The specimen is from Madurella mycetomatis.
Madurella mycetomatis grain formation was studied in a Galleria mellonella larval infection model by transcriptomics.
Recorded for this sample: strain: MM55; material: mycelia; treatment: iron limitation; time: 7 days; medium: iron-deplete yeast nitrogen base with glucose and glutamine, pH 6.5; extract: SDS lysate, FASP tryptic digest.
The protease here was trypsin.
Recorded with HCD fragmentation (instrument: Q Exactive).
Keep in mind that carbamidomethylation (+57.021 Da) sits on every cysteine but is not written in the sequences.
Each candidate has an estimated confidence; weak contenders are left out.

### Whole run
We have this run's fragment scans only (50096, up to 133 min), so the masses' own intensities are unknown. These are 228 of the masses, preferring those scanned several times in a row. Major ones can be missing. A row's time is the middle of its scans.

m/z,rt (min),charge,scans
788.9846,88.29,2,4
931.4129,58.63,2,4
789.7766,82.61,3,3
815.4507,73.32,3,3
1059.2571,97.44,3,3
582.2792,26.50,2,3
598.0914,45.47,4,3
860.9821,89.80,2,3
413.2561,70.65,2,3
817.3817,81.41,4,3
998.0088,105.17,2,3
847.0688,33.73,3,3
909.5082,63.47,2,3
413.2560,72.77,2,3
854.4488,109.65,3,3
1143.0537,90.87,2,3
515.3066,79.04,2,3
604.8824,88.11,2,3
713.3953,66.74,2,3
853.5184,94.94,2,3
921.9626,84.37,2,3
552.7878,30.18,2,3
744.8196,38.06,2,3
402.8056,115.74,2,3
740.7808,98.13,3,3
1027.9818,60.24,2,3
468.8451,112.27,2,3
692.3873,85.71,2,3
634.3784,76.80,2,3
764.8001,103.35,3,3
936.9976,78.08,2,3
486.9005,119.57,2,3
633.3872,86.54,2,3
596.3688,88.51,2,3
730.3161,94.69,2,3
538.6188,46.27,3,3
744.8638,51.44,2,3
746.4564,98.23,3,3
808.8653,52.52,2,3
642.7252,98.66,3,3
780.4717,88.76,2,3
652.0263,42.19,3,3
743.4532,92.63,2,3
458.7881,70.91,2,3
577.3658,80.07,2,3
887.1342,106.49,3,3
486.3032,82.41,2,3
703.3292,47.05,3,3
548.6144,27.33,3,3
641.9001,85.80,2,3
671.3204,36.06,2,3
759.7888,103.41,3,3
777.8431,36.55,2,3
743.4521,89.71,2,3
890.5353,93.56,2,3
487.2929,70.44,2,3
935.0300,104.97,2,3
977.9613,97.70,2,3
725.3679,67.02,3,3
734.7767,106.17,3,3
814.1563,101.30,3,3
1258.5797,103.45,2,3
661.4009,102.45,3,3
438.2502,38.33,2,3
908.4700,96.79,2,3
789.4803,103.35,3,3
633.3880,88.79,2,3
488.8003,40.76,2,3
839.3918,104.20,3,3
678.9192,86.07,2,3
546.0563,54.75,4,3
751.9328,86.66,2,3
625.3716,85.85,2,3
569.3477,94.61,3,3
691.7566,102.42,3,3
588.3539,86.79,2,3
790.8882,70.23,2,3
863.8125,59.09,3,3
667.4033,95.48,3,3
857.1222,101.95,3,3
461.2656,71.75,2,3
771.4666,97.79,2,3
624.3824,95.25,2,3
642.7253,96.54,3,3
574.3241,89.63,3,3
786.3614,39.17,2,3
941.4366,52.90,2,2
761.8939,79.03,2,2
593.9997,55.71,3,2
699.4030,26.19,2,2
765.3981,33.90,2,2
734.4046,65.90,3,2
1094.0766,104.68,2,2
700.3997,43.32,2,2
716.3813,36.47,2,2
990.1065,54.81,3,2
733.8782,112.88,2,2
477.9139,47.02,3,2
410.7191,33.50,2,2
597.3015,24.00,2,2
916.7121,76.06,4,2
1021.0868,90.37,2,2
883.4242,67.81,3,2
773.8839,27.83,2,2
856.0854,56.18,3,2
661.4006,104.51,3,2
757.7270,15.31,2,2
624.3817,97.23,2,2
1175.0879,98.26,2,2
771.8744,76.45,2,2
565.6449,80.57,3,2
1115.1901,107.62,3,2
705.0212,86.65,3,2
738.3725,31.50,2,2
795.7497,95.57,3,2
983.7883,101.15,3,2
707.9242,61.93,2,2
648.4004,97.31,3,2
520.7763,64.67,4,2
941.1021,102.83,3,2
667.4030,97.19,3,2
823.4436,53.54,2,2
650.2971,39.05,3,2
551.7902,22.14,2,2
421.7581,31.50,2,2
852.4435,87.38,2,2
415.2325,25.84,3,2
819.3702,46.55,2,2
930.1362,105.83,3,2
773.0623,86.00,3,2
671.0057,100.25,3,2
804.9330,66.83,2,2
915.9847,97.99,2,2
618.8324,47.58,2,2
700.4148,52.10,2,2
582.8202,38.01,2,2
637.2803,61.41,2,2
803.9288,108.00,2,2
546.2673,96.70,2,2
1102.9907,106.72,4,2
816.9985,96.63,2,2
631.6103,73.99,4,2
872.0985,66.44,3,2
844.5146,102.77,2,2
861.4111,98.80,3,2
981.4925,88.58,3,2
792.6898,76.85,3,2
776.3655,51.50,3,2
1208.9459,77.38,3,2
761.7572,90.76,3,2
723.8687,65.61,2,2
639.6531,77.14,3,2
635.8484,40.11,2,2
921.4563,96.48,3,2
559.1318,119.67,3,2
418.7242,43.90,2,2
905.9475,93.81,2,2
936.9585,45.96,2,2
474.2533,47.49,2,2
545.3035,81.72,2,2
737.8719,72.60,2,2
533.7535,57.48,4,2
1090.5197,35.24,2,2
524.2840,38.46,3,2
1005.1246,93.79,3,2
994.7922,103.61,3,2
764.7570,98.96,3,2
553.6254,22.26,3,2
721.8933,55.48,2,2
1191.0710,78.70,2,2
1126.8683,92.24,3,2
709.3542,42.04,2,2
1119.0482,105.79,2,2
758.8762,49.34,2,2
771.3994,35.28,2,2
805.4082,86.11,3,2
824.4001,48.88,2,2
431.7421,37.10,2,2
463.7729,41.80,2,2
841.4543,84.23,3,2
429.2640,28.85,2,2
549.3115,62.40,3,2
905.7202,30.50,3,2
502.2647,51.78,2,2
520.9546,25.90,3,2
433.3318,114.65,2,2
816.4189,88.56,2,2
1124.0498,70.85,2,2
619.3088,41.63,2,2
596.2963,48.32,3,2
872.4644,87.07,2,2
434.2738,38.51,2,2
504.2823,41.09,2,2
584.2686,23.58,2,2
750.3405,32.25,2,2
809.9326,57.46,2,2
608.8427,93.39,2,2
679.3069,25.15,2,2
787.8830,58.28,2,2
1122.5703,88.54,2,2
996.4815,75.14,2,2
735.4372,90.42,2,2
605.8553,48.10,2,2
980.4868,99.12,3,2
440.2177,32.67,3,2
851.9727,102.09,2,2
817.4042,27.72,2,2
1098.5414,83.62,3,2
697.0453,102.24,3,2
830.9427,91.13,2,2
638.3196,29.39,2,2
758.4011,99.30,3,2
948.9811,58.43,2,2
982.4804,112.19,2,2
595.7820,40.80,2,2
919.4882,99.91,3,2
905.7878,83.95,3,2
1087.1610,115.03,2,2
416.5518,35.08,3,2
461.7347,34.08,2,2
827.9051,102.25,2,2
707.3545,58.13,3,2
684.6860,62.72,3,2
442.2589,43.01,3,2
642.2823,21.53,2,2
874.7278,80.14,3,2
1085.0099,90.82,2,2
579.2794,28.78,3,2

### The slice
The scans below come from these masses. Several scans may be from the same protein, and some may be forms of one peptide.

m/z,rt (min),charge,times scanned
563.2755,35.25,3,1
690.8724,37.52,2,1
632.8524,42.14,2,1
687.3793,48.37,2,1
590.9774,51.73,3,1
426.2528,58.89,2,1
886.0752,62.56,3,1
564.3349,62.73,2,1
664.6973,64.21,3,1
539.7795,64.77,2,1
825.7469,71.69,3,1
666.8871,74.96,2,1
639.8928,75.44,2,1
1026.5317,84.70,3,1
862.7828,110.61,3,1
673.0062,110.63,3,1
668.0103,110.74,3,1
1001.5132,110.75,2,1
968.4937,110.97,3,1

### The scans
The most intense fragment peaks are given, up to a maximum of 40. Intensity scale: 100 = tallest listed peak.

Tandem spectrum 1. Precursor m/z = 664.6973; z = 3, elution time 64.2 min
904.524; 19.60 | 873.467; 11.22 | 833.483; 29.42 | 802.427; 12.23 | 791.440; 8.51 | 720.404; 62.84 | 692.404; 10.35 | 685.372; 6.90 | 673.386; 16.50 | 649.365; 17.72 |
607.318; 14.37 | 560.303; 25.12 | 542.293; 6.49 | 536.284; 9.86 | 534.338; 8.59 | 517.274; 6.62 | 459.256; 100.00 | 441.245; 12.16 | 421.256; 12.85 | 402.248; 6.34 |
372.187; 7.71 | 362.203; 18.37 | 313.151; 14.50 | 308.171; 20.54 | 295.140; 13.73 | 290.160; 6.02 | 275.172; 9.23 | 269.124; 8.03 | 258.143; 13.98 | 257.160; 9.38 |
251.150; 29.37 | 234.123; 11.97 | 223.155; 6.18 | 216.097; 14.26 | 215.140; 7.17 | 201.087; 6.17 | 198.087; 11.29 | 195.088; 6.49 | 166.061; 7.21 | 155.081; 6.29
Peptide call: LHGLLDALANTAELTPSQK [very high, 99%]
From: IMP-specific 5'-nucleotidase 1 (MMYC01_208321, A0A175VYH9)
Ions assigned: 195.088 -> HG internal, 198.087 -> NT-H2O internal, 201.087 -> AE internal, 215.140 -> LT internal, 216.097 -> NT internal, 223.155 -> a2, 251.150 -> b2, 257.160 -> y2-H2O, 258.143 -> y2-NH3, 275.172 -> y2, 290.160 -> b3-H2O, 295.140 -> PSQ-H2O internal, 308.171 -> b3, 313.151 -> PSQ internal, 362.203 -> y3, 421.256 -> b4, 441.245 -> y4-H2O, 459.256 -> y4, 534.338 -> b5, 542.293 -> y5-H2O, 560.303 -> y5, 649.365 -> b6, 673.386 -> y6, 692.404 -> a7, 720.404 -> b7, 802.427 -> y7, 833.483 -> b8, 873.467 -> y8, 904.524 -> b9

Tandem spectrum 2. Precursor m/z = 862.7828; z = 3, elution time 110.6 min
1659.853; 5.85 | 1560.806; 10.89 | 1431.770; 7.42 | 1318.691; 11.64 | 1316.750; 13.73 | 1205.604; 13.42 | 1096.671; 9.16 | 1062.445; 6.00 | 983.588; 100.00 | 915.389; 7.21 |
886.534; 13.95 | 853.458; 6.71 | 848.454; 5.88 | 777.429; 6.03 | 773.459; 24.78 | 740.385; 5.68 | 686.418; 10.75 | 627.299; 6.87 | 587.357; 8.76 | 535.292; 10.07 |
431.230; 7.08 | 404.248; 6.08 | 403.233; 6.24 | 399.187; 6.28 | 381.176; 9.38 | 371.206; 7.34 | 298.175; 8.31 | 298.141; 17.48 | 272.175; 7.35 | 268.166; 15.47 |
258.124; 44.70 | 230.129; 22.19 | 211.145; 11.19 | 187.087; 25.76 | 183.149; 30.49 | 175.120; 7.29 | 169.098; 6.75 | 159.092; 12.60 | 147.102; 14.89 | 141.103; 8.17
Peptide call: AWIASPAETVELLDELAELMEKK [high, 90%]
From: IMP-specific 5'-nucleotidase 1 (MMYC01_208321, A0A175VYH9)
Ions assigned: 159.092 -> immonium W, 230.129 -> a2, 258.124 -> b2, 298.141 -> PAE internal, 371.206 -> b3, 399.187 -> PAET internal, 404.248 -> y3, 535.292 -> y4, 627.299 -> PAETVE internal, 848.454 -> y7, 1205.604 -> y10, 1318.691 -> y11, 1431.770 -> y12, 1560.806 -> y13

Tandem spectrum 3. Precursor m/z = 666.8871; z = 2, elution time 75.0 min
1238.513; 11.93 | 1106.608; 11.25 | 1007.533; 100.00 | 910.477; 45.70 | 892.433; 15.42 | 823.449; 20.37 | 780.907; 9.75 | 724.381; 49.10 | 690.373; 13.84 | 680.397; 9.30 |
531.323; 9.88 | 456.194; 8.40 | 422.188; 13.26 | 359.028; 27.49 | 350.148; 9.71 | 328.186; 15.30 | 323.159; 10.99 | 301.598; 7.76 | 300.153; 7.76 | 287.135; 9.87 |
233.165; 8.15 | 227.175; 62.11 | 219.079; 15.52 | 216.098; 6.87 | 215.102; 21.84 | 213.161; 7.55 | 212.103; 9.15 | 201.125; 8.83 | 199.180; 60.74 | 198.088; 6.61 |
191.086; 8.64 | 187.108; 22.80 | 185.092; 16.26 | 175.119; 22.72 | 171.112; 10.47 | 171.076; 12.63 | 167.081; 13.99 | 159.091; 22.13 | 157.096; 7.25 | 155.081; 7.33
Peptide call: LLVPSVGPFFTR [very high, 99%]
From: IMP-specific 5'-nucleotidase 1 (MMYC01_208321, A0A175VYH9)
Ions assigned: 155.081 -> GP internal, 157.096 -> VG internal, 167.081 -> PS-H2O internal, 175.119 -> y1, 185.092 -> PS internal, 187.108 -> SV internal, 199.180 -> a2, 213.161 -> LV internal, 227.175 -> b2, 724.381 -> y6, 823.449 -> y7, 910.477 -> y8, 1007.533 -> y9, 1106.608 -> y10

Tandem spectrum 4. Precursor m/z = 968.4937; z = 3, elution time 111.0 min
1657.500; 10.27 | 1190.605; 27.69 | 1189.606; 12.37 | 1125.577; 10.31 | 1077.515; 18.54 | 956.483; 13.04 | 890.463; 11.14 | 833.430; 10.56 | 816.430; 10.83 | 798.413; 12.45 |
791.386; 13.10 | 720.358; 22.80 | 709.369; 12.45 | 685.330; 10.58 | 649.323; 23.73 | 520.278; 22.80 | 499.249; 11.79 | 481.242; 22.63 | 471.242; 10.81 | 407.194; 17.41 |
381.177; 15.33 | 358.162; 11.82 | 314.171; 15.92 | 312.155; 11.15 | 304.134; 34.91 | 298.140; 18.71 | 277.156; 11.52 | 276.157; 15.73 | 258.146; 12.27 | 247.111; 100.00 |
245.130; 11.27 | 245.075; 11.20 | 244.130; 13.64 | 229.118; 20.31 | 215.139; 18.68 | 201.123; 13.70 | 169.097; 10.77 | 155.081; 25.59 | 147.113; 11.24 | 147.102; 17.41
Peptide call: SVGTTAWIASPAETVELLDELAELMEK [high, 90%]
From: IMP-specific 5'-nucleotidase 1 (MMYC01_208321, A0A175VYH9)
Ions assigned: 147.113 -> y1, 169.097 -> b2-H2O, 244.130 -> b3, 258.146 -> y2-H2O, 276.157 -> y2, 298.140 -> PAE internal, 314.171 -> ELA internal, 358.162 -> LDE internal, 407.194 -> y3, 471.242 -> ELLD internal, 499.249 -> b6-H2O, 520.278 -> y4, 649.323 -> y5, 685.330 -> b7-H2O, 720.358 -> y6, 798.413 -> b8-H2O, 816.430 -> b8, 833.430 -> y7, 956.483 -> b10-H2O, 1077.515 -> y9, 1190.605 -> y10

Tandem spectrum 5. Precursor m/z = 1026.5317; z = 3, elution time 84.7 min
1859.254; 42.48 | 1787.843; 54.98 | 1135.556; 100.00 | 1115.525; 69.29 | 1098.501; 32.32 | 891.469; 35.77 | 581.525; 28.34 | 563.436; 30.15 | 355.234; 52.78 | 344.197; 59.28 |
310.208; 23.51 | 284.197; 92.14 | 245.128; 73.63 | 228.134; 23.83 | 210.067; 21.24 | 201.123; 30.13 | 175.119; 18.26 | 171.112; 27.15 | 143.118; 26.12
Peptide call: GLLAVPFVLYSQPHGVFDGQGMSSLAQTR at M+2 [low, 60%]; or another sequence or form [low, 40%]
From: IMP-specific 5'-nucleotidase 1 (MMYC01_208321, A0A175VYH9), if the peptide is right
Ions assigned: 143.118 -> a2, 171.112 -> b2, 175.119 -> y1, 201.123 -> SL internal, 245.128 -> PF internal, 284.197 -> b3, 344.197 -> VPF internal, 355.234 -> b4, 1135.556 -> y11, 1787.843 -> y17

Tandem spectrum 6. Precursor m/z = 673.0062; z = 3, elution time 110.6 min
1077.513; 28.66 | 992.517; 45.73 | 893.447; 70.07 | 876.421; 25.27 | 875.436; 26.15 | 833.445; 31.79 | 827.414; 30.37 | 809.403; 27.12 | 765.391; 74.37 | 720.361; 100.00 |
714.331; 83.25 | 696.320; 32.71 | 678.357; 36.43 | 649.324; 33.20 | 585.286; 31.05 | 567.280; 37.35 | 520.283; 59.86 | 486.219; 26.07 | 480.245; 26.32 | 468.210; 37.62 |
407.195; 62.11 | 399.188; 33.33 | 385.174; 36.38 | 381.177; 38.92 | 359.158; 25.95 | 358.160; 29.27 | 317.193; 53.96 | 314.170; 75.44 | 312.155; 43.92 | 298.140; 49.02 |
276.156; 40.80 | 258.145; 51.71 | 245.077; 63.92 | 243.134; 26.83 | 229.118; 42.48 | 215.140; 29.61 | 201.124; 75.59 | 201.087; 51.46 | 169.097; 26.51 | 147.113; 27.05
Against scan 4, the neutral mass is about 886.46 Da lighter. Recurring here: that scan's y1, y2, y3, y4, y5, y6, y7 and y9.
Peptide call: SPAETVELLDELAELMEK [very high, 99%]
From: IMP-specific 5'-nucleotidase 1 (MMYC01_208321, A0A175VYH9)
Ions assigned: 147.113 -> y1, 169.097 -> PA internal, 201.087 -> AE internal, 201.124 -> TV internal, 215.140 -> EL-CO internal, 229.118 -> VE internal, 243.134 -> EL internal, 245.077 -> DE internal, 258.145 -> y2-H2O, 276.156 -> y2, 298.140 -> PAE internal, 314.170 -> ELA internal, 358.160 -> LDE internal, 385.174 -> b4, 399.188 -> PAET internal, 407.195 -> y3, 468.210 -> b5-H2O, 486.219 -> b5, 520.283 -> y4, 567.280 -> b6-H2O, 585.286 -> b6, 649.324 -> y5, 696.320 -> b7-H2O, 714.331 -> b7, 720.361 -> y6, 809.403 -> b8-H2O, 827.414 -> b8, 833.445 -> y7, 1077.513 -> y9

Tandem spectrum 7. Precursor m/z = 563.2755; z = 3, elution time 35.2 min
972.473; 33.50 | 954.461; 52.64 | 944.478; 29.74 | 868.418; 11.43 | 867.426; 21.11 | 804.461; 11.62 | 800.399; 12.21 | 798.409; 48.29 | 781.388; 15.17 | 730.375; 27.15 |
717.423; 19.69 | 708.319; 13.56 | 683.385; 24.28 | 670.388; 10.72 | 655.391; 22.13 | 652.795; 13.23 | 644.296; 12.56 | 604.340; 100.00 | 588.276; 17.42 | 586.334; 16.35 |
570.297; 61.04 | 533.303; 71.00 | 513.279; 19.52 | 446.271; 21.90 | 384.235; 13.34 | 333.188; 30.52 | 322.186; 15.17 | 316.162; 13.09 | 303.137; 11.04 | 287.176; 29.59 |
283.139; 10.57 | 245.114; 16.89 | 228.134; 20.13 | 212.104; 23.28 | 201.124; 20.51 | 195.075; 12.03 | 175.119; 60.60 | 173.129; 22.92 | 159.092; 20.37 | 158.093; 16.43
Peptide call: GVVQEWEGDDLRER [low, 55%]; or another sequence or form [low, 45%]
From: Pre-rRNA-processing protein RIX1 (MMYC01_206157, A0A175W0B9), if the peptide is right
Ions assigned: 158.093 -> y1-NH3, 159.092 -> immonium W, 175.119 -> y1, 287.176 -> y4 2+, 588.276 -> y9 2+, 644.296 -> y10-NH3 2+, 652.795 -> y10 2+, 708.319 -> y11-NH3 2+
Further peaks fit a co-eluting peptide: RVQEGIDSSLASLGTR, 3+, precursor 563.64. Ions: 333.188 -> y3, 384.235 -> b3, 446.271 -> y4, 513.279 -> b4, 533.303 -> y5, 570.297 -> b5, 604.340 -> y6, 683.385 -> b6, 717.423 -> y7, 798.409 -> b7, 804.461 -> y8, 972.473 -> b9

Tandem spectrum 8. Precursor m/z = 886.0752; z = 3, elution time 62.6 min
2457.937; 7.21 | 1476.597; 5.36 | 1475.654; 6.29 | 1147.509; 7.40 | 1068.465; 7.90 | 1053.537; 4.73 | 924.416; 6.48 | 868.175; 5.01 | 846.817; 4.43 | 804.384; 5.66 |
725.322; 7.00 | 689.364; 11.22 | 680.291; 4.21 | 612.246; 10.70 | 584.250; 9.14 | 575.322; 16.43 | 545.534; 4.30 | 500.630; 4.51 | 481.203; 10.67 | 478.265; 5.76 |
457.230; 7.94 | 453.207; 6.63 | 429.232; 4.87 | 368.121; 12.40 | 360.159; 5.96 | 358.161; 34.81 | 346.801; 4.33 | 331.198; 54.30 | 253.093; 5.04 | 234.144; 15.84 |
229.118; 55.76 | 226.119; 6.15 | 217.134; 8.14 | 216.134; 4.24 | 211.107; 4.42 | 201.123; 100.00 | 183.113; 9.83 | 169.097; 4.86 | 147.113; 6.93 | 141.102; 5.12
Peptide call: DLEVMIDDHIAQQNDNDNPFPSK at M+1 [high, 95%]
From: IMP-specific 5'-nucleotidase 1 (MMYC01_208321, A0A175VYH9)
Ions assigned: 147.113 -> y1, 201.123 -> a2, 211.107 -> b2-H2O, 216.134 -> y2-H2O, 229.118 -> b2, 234.144 -> y2, 253.093 -> DH internal, 331.198 -> y3, 358.161 -> b3, 360.159 -> EVM internal, 368.121 -> DDH internal, 429.232 -> a4, 457.230 -> b4, 478.265 -> y4, 481.203 -> IDDH internal, 575.322 -> y5, 689.364 -> y6, 804.384 -> y7, 1068.465 -> b9, 1147.509 -> y10

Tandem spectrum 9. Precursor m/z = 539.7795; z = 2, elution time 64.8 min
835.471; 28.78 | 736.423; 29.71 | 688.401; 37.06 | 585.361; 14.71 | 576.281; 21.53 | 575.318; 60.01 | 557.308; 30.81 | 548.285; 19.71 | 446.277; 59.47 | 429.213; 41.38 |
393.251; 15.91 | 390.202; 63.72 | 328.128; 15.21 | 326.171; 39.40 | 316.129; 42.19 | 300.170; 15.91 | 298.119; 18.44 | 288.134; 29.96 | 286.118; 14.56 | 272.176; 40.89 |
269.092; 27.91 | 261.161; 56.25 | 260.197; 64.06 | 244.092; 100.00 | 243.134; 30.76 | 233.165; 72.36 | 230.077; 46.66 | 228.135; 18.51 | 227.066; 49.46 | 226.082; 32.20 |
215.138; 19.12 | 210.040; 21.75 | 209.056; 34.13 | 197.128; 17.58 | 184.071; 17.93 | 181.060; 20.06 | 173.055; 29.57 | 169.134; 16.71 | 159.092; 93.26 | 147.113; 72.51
Peptide call: DQFIEWIK [very high, 99%]
From: IMP-specific 5'-nucleotidase 1 (MMYC01_208321, A0A175VYH9)
Ions assigned: 147.113 -> y1, 159.092 -> immonium W, 215.138 -> IE-CO internal, 226.082 -> b2-H2O, 227.066 -> b2-NH3, 233.165 -> FI-CO internal, 243.134 -> IE internal, 244.092 -> b2, 260.197 -> y2, 261.161 -> FI internal, 272.176 -> WI-CO internal, 288.134 -> EW-CO internal, 298.119 -> EW-H2O internal, 300.170 -> WI internal, 316.129 -> EW internal, 390.202 -> FIE internal, 429.213 -> IEW internal, 446.277 -> y3, 557.308 -> y4-H2O, 575.318 -> y4, 576.281 -> FIEW internal, 688.401 -> y5, 835.471 -> y6

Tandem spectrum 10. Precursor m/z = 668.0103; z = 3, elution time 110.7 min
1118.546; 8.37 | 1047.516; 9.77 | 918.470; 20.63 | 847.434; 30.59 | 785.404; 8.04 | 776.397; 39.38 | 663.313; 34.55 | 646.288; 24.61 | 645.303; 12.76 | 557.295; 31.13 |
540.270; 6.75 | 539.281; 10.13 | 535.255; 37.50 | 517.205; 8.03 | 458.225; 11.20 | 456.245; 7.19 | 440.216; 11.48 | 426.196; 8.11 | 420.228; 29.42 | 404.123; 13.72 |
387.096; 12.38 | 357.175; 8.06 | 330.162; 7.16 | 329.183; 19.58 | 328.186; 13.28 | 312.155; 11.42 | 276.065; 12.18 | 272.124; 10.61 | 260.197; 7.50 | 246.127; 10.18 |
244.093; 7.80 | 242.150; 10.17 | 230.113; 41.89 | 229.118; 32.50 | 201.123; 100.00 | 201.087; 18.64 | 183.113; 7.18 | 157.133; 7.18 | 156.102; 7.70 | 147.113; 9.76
Peptide call: DITQVLDVAEAALQDCIK [very high, 99%]
From: IMP-specific 5'-nucleotidase 1 (MMYC01_208321, A0A175VYH9)
Ions assigned: 147.113 -> y1, 201.087 -> AE internal, 201.123 -> a2, 229.118 -> b2, 230.113 -> TQ internal, 242.150 -> LQ internal, 244.093 -> QD internal, 260.197 -> y2, 272.124 -> AEA internal, 276.065 -> DC internal, 312.155 -> b3-H2O, 328.186 -> VLD internal, 329.183 -> TQV internal, 330.162 -> b3, 357.175 -> LQD internal, 404.123 -> QDC internal, 420.228 -> y3, 440.216 -> b4-H2O, 456.245 -> QVLD internal, 458.225 -> b4, 517.205 -> LQDC internal, 535.255 -> y4, 539.281 -> b5-H2O, 540.270 -> b5-NH3, 557.295 -> b5, 645.303 -> y5-H2O, 646.288 -> y5-NH3, 663.313 -> y5, 776.397 -> y6, 785.404 -> b7, 847.434 -> y7, 918.470 -> y8, 1047.516 -> y9, 1118.546 -> y10

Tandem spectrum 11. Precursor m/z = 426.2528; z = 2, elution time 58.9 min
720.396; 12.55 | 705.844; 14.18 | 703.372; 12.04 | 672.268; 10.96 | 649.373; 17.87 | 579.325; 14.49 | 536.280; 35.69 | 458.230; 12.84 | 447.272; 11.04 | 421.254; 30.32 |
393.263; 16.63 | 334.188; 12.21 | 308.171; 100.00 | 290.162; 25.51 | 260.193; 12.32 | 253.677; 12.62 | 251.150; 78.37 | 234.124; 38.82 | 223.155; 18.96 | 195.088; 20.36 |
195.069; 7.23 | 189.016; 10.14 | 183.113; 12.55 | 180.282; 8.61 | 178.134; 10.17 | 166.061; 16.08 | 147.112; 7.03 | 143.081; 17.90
Against scan 1, the neutral mass is about 1140.58 Da lighter. The peaks in common include that scan's b2, b3, b4, b6 and b7.
Peptide call: LHGLLDAL [high, 90%]
From: IMP-specific 5'-nucleotidase 1 (MMYC01_208321, A0A175VYH9)
Ions assigned: 195.088 -> HG internal, 223.155 -> a2, 251.150 -> b2, 290.162 -> b3-H2O, 308.171 -> b3, 393.263 -> a4, 421.254 -> b4, 649.373 -> b6, 720.396 -> b7

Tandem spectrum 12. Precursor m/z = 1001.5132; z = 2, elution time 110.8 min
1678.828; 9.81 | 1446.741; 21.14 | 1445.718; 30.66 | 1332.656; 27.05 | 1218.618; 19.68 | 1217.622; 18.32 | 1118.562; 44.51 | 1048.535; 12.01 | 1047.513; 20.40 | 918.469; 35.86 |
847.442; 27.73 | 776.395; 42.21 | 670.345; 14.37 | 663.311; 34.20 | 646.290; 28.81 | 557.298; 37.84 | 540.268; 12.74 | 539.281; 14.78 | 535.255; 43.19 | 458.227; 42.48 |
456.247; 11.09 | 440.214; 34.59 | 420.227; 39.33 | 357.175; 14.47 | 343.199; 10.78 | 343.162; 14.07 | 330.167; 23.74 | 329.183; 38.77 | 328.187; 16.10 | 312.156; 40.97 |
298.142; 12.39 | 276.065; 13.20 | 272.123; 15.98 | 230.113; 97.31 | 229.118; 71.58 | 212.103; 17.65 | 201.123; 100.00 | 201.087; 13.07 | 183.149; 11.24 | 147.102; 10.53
Same neutral mass as scan 10, in a different charge state and at about the same time. The peaks in common include scan 10's y3, y4, y5, y6, y7, y8, y9 and y10.
Peptide call: DITQVLDVAEAALQDCIK [very high, 99%]
From: IMP-specific 5'-nucleotidase 1 (MMYC01_208321, A0A175VYH9)
Ions assigned: 201.087 -> AE internal, 201.123 -> a2, 212.103 -> TQ-H2O internal, 229.118 -> b2, 230.113 -> TQ internal, 272.123 -> AEA internal, 276.065 -> DC internal, 312.156 -> b3-H2O, 328.187 -> VLD internal, 329.183 -> TQV internal, 330.167 -> b3, 343.162 -> AEAA internal, 343.199 -> ITQ internal, 357.175 -> LQD internal, 420.227 -> y3, 440.214 -> b4-H2O, 456.247 -> QVLD internal, 458.227 -> b4, 535.255 -> y4, 539.281 -> b5-H2O, 540.268 -> b5-NH3, 557.298 -> b5, 646.290 -> y5-NH3, 663.311 -> y5, 776.395 -> y6, 847.442 -> y7, 918.469 -> y8, 1047.513 -> y9, 1118.562 -> y10, 1217.622 -> y11, 1218.618 -> y11 M+1, 1332.656 -> y12, 1445.718 -> y13

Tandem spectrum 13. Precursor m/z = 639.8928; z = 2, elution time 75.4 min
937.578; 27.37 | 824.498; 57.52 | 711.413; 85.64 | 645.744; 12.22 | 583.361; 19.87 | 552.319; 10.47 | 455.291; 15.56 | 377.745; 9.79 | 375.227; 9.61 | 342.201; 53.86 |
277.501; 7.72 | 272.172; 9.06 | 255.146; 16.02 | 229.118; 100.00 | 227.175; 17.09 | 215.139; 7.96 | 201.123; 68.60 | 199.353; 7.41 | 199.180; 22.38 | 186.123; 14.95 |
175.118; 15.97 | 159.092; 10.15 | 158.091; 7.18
Peptide call: DILLLAGPTLPR [very high, 99%]
From: Pre-rRNA-processing protein RIX1 (MMYC01_206157, A0A175W0B9)
Ions assigned: 158.091 -> y1-NH3, 175.118 -> y1, 199.180 -> IL-CO internal, 201.123 -> a2, 215.139 -> TL internal, 227.175 -> IL internal, 229.118 -> b2, 255.146 -> y2-NH3, 272.172 -> y2, 342.201 -> b3, 455.291 -> b4, 583.361 -> y5, 711.413 -> y7, 824.498 -> y8, 937.578 -> y9

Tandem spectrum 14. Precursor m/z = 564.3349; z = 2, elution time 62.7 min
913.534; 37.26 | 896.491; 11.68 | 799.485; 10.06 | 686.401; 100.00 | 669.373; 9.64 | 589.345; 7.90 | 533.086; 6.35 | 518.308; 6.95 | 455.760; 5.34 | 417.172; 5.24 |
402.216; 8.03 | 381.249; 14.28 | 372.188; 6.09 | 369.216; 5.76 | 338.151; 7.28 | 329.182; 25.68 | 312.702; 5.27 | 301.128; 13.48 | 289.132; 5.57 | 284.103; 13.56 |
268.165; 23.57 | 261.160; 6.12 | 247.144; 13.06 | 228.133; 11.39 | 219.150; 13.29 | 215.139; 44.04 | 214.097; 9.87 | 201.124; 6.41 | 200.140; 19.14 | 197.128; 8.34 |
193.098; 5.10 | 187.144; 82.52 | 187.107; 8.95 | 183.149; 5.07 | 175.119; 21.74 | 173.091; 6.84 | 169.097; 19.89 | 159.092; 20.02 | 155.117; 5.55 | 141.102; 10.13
Peptide call: TLNLPAVLMR [very high, 99%]
From: IMP-specific 5'-nucleotidase 1 (MMYC01_208321, A0A175VYH9)
Ions assigned: 141.102 -> PA-CO internal, 169.097 -> PA internal, 175.119 -> y1, 187.144 -> a2, 197.128 -> b2-H2O, 200.140 -> LN-CO internal, 215.139 -> b2, 228.133 -> LN internal, 268.165 -> PAV internal, 289.132 -> y2-NH3, 329.182 -> b3, 381.249 -> LPAV internal, 402.216 -> y3-NH3, 518.308 -> y4, 589.345 -> y5, 669.373 -> y6-NH3, 686.401 -> y6, 799.485 -> y7, 913.534 -> y8

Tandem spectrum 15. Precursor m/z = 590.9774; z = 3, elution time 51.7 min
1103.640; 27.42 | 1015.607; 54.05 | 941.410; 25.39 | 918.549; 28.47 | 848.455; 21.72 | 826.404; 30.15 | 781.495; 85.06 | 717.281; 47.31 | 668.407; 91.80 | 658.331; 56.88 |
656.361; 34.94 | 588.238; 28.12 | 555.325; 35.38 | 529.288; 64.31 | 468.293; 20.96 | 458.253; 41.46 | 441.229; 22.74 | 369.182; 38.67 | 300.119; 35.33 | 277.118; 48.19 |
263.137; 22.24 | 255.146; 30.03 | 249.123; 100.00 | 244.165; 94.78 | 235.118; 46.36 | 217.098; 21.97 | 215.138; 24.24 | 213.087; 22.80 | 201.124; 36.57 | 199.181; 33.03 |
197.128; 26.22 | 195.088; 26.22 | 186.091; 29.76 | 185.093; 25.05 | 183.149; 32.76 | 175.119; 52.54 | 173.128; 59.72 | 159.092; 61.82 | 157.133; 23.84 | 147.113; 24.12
Peptide call: FEFSASSPHLLSPVPR [very high, 99%]
From: IMP-specific 5'-nucleotidase 1 (MMYC01_208321, A0A175VYH9)
Ions assigned: 175.119 -> y1, 249.123 -> a2, 255.146 -> y2-NH3, 277.118 -> b2, 468.293 -> y4, 555.325 -> y5, 668.407 -> y6, 781.495 -> y7, 918.549 -> y8, 1015.607 -> y9

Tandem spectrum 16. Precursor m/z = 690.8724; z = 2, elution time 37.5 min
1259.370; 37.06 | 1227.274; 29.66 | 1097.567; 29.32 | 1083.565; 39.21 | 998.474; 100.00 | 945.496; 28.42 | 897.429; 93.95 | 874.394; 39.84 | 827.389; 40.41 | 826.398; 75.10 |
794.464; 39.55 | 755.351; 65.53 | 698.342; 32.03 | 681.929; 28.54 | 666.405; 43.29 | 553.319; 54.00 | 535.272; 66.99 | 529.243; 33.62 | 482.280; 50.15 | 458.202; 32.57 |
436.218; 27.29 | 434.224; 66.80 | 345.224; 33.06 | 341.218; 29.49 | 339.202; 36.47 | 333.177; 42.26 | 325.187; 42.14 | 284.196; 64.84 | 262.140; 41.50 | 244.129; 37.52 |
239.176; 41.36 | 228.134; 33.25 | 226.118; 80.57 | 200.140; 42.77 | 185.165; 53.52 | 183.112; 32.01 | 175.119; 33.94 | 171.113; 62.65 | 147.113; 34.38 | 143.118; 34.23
Peptide call: IGIVTAAGYTTADK [very high, 99%]
From: IMP-specific 5'-nucleotidase 1 (MMYC01_208321, A0A175VYH9)
Ions assigned: 143.118 -> a2, 147.113 -> y1, 171.113 -> b2, 244.129 -> y2-H2O, 262.140 -> y2, 284.196 -> b3, 333.177 -> y3, 434.224 -> y4, 535.272 -> y5, 698.342 -> y6, 755.351 -> y7, 826.398 -> y8, 897.429 -> y9, 998.474 -> y10

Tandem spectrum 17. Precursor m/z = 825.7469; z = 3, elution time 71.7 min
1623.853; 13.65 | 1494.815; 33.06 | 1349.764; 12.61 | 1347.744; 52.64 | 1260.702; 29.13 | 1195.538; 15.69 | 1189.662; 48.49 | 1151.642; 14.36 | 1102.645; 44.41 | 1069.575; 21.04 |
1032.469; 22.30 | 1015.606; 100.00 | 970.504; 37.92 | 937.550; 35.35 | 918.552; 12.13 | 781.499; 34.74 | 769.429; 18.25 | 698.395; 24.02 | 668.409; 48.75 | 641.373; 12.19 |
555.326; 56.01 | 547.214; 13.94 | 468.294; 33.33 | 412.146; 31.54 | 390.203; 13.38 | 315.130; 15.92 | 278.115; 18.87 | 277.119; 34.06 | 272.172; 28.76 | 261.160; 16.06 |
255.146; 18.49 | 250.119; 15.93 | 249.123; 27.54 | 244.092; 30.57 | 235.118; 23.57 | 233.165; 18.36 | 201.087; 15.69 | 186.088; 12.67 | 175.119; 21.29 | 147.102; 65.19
Compared with scan 15, the neutral mass is about 704.31 Da heavier. Shared peaks include scan 15's y1, y4, y5, y6, y7, y8 and y9.
Peptide call: GGEANYLFEFSASSPHLLSPVPR [very high, 99%]
From: IMP-specific 5'-nucleotidase 1 (MMYC01_208321, A0A175VYH9)
Ions assigned: 175.119 -> y1, 186.088 -> AN internal, 201.087 -> EA internal, 233.165 -> LF-CO internal, 235.118 -> PH internal, 244.092 -> b3, 249.123 -> FE-CO internal, 250.119 -> NY-CO internal, 255.146 -> y2-NH3, 261.160 -> LF internal, 272.172 -> y2, 277.119 -> FE internal, 278.115 -> NY internal, 315.130 -> b4, 390.203 -> LFE internal, 412.146 -> b5-NH3, 468.294 -> y4, 555.326 -> y5, 668.409 -> y6, 781.499 -> y7, 918.552 -> y8, 1015.606 -> y9, 1102.645 -> y10, 1189.662 -> y11, 1260.702 -> y12, 1347.744 -> y13, 1494.815 -> y14, 1623.853 -> y15

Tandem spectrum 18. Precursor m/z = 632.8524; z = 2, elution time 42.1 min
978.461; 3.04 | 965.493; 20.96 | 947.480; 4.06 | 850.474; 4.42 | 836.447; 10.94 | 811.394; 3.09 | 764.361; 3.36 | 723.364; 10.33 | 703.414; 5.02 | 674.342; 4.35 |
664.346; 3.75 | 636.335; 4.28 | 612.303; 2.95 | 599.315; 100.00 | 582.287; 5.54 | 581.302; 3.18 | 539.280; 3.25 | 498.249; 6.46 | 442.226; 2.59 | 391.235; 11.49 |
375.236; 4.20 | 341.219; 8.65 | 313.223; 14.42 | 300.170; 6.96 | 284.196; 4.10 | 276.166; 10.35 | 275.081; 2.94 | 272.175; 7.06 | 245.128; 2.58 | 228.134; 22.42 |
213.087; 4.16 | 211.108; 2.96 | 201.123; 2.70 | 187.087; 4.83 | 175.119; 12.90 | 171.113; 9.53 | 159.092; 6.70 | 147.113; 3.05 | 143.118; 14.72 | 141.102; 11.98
Peptide call: AVGIIPDPPETR [high, 90%]
From: IMP-specific 5'-nucleotidase 1 (MMYC01_208321, A0A175VYH9)
Ions assigned: 143.118 -> a2, 171.113 -> b2, 175.119 -> y1, 213.087 -> PD internal, 228.134 -> b3, 276.166 -> y2, 284.196 -> GII internal, 313.223 -> a4, 341.219 -> b4, 539.280 -> y10-NH3 2+, 581.302 -> y5-H2O, 582.287 -> y5-NH3, 599.315 -> y5, 811.394 -> y7
Further peaks fit a co-eluting peptide: LWELSTGTTTR, 2+, precursor 632.83. Ions: 300.170 -> b2, 636.335 -> y6, 723.364 -> y7, 836.447 -> y8, 965.493 -> y9

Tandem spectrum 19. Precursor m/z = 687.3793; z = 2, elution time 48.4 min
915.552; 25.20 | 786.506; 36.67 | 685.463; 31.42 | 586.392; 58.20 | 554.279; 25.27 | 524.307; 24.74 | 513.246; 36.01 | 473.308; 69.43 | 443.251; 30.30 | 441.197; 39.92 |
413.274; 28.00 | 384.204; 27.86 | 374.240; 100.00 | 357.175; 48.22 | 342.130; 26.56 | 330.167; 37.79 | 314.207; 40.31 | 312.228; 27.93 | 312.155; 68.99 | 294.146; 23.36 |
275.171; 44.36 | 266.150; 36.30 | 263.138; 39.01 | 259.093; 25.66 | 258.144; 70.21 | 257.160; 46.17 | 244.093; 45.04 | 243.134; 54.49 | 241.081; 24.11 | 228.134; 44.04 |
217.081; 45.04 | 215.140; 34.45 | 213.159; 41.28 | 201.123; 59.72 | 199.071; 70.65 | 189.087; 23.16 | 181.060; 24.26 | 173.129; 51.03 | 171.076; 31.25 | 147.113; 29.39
Peptide call: ESLEETVLVVQK [very high, 99%]
From: IMP-specific 5'-nucleotidase 1 (MMYC01_208321, A0A175VYH9)
Ions assigned: 147.113 -> y1, 173.129 -> SL-CO internal, 189.087 -> a2, 199.071 -> b2-H2O, 201.123 -> SL internal, 213.159 -> VL internal, 215.140 -> LE-CO internal, 217.081 -> b2, 228.134 -> VQ internal, 241.081 -> EE-H2O internal, 243.134 -> LE internal, 257.160 -> y2-H2O, 258.144 -> y2-NH3, 259.093 -> EE internal, 275.171 -> y2, 312.155 -> b3-H2O, 312.228 -> VLV internal, 314.207 -> TVL internal, 330.167 -> b3, 374.240 -> y3, 413.274 -> TVLV internal, 441.197 -> b4-H2O, 443.251 -> ETVL internal, 473.308 -> y4, 586.392 -> y5, 685.463 -> y6, 786.506 -> y7, 915.552 -> y8

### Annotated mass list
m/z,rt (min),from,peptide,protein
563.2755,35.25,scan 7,GVVQEWEGDDLRER (uncertain),"Pre-rRNA-processing protein RIX1 (A0A175W0B9), if the peptide is right"
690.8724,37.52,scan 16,IGIVTAAGYTTADK,IMP-specific 5'-nucleotidase 1 (A0A175VYH9)
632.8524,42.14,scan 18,AVGIIPDPPETR,IMP-specific 5'-nucleotidase 1 (A0A175VYH9)
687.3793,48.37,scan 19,ESLEETVLVVQK,IMP-specific 5'-nucleotidase 1 (A0A175VYH9)
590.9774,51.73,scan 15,FEFSASSPHLLSPVPR,IMP-specific 5'-nucleotidase 1 (A0A175VYH9)
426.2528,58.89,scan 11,LHGLLDAL,IMP-specific 5'-nucleotidase 1 (A0A175VYH9)
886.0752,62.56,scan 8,DLEVMIDDHIAQQNDNDNPFPSK at M+1,IMP-specific 5'-nucleotidase 1 (A0A175VYH9)
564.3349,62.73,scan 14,TLNLPAVLMR,IMP-specific 5'-nucleotidase 1 (A0A175VYH9)
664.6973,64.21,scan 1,LHGLLDALANTAELTPSQK,IMP-specific 5'-nucleotidase 1 (A0A175VYH9)
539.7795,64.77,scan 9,DQFIEWIK,IMP-specific 5'-nucleotidase 1 (A0A175VYH9)
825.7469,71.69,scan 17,GGEANYLFEFSASSPHLLSPVPR,IMP-specific 5'-nucleotidase 1 (A0A175VYH9)
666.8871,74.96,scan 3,LLVPSVGPFFTR,IMP-specific 5'-nucleotidase 1 (A0A175VYH9)
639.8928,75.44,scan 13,DILLLAGPTLPR,Pre-rRNA-processing protein RIX1 (A0A175W0B9)
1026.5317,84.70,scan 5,GLLAVPFVLYSQPHGVFDGQGMSSLAQTR at M+2 (uncertain),"IMP-specific 5'-nucleotidase 1 (A0A175VYH9), if the peptide is right"
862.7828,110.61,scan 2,AWIASPAETVELLDELAELMEKK,IMP-specific 5'-nucleotidase 1 (A0A175VYH9)
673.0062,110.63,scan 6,SPAETVELLDELAELMEK,IMP-specific 5'-nucleotidase 1 (A0A175VYH9)
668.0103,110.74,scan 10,DITQVLDVAEAALQDCIK,IMP-specific 5'-nucleotidase 1 (A0A175VYH9)
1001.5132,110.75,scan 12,DITQVLDVAEAALQDCIK,IMP-specific 5'-nucleotidase 1 (A0A175VYH9)
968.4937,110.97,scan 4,SVGTTAWIASPAETVELLDELAELMEK,IMP-specific 5'-nucleotidase 1 (A0A175VYH9)

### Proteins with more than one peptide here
- Scans 1, 2, 3, 4, 6, 8, 9, 10, 11, 12, 14, 15, 16, 17, 18 and 19: 15 peptides of IMP-specific 5'-nucleotidase 1 (MMYC01_208321, A0A175VYH9). These scans cover residues 17-24, 66-88, 91-102, 187-200, 205-223, 230-252, 267-294, 298-309, 313-324 and 398-425 of its 427 residues. Scan 5 may belong here too.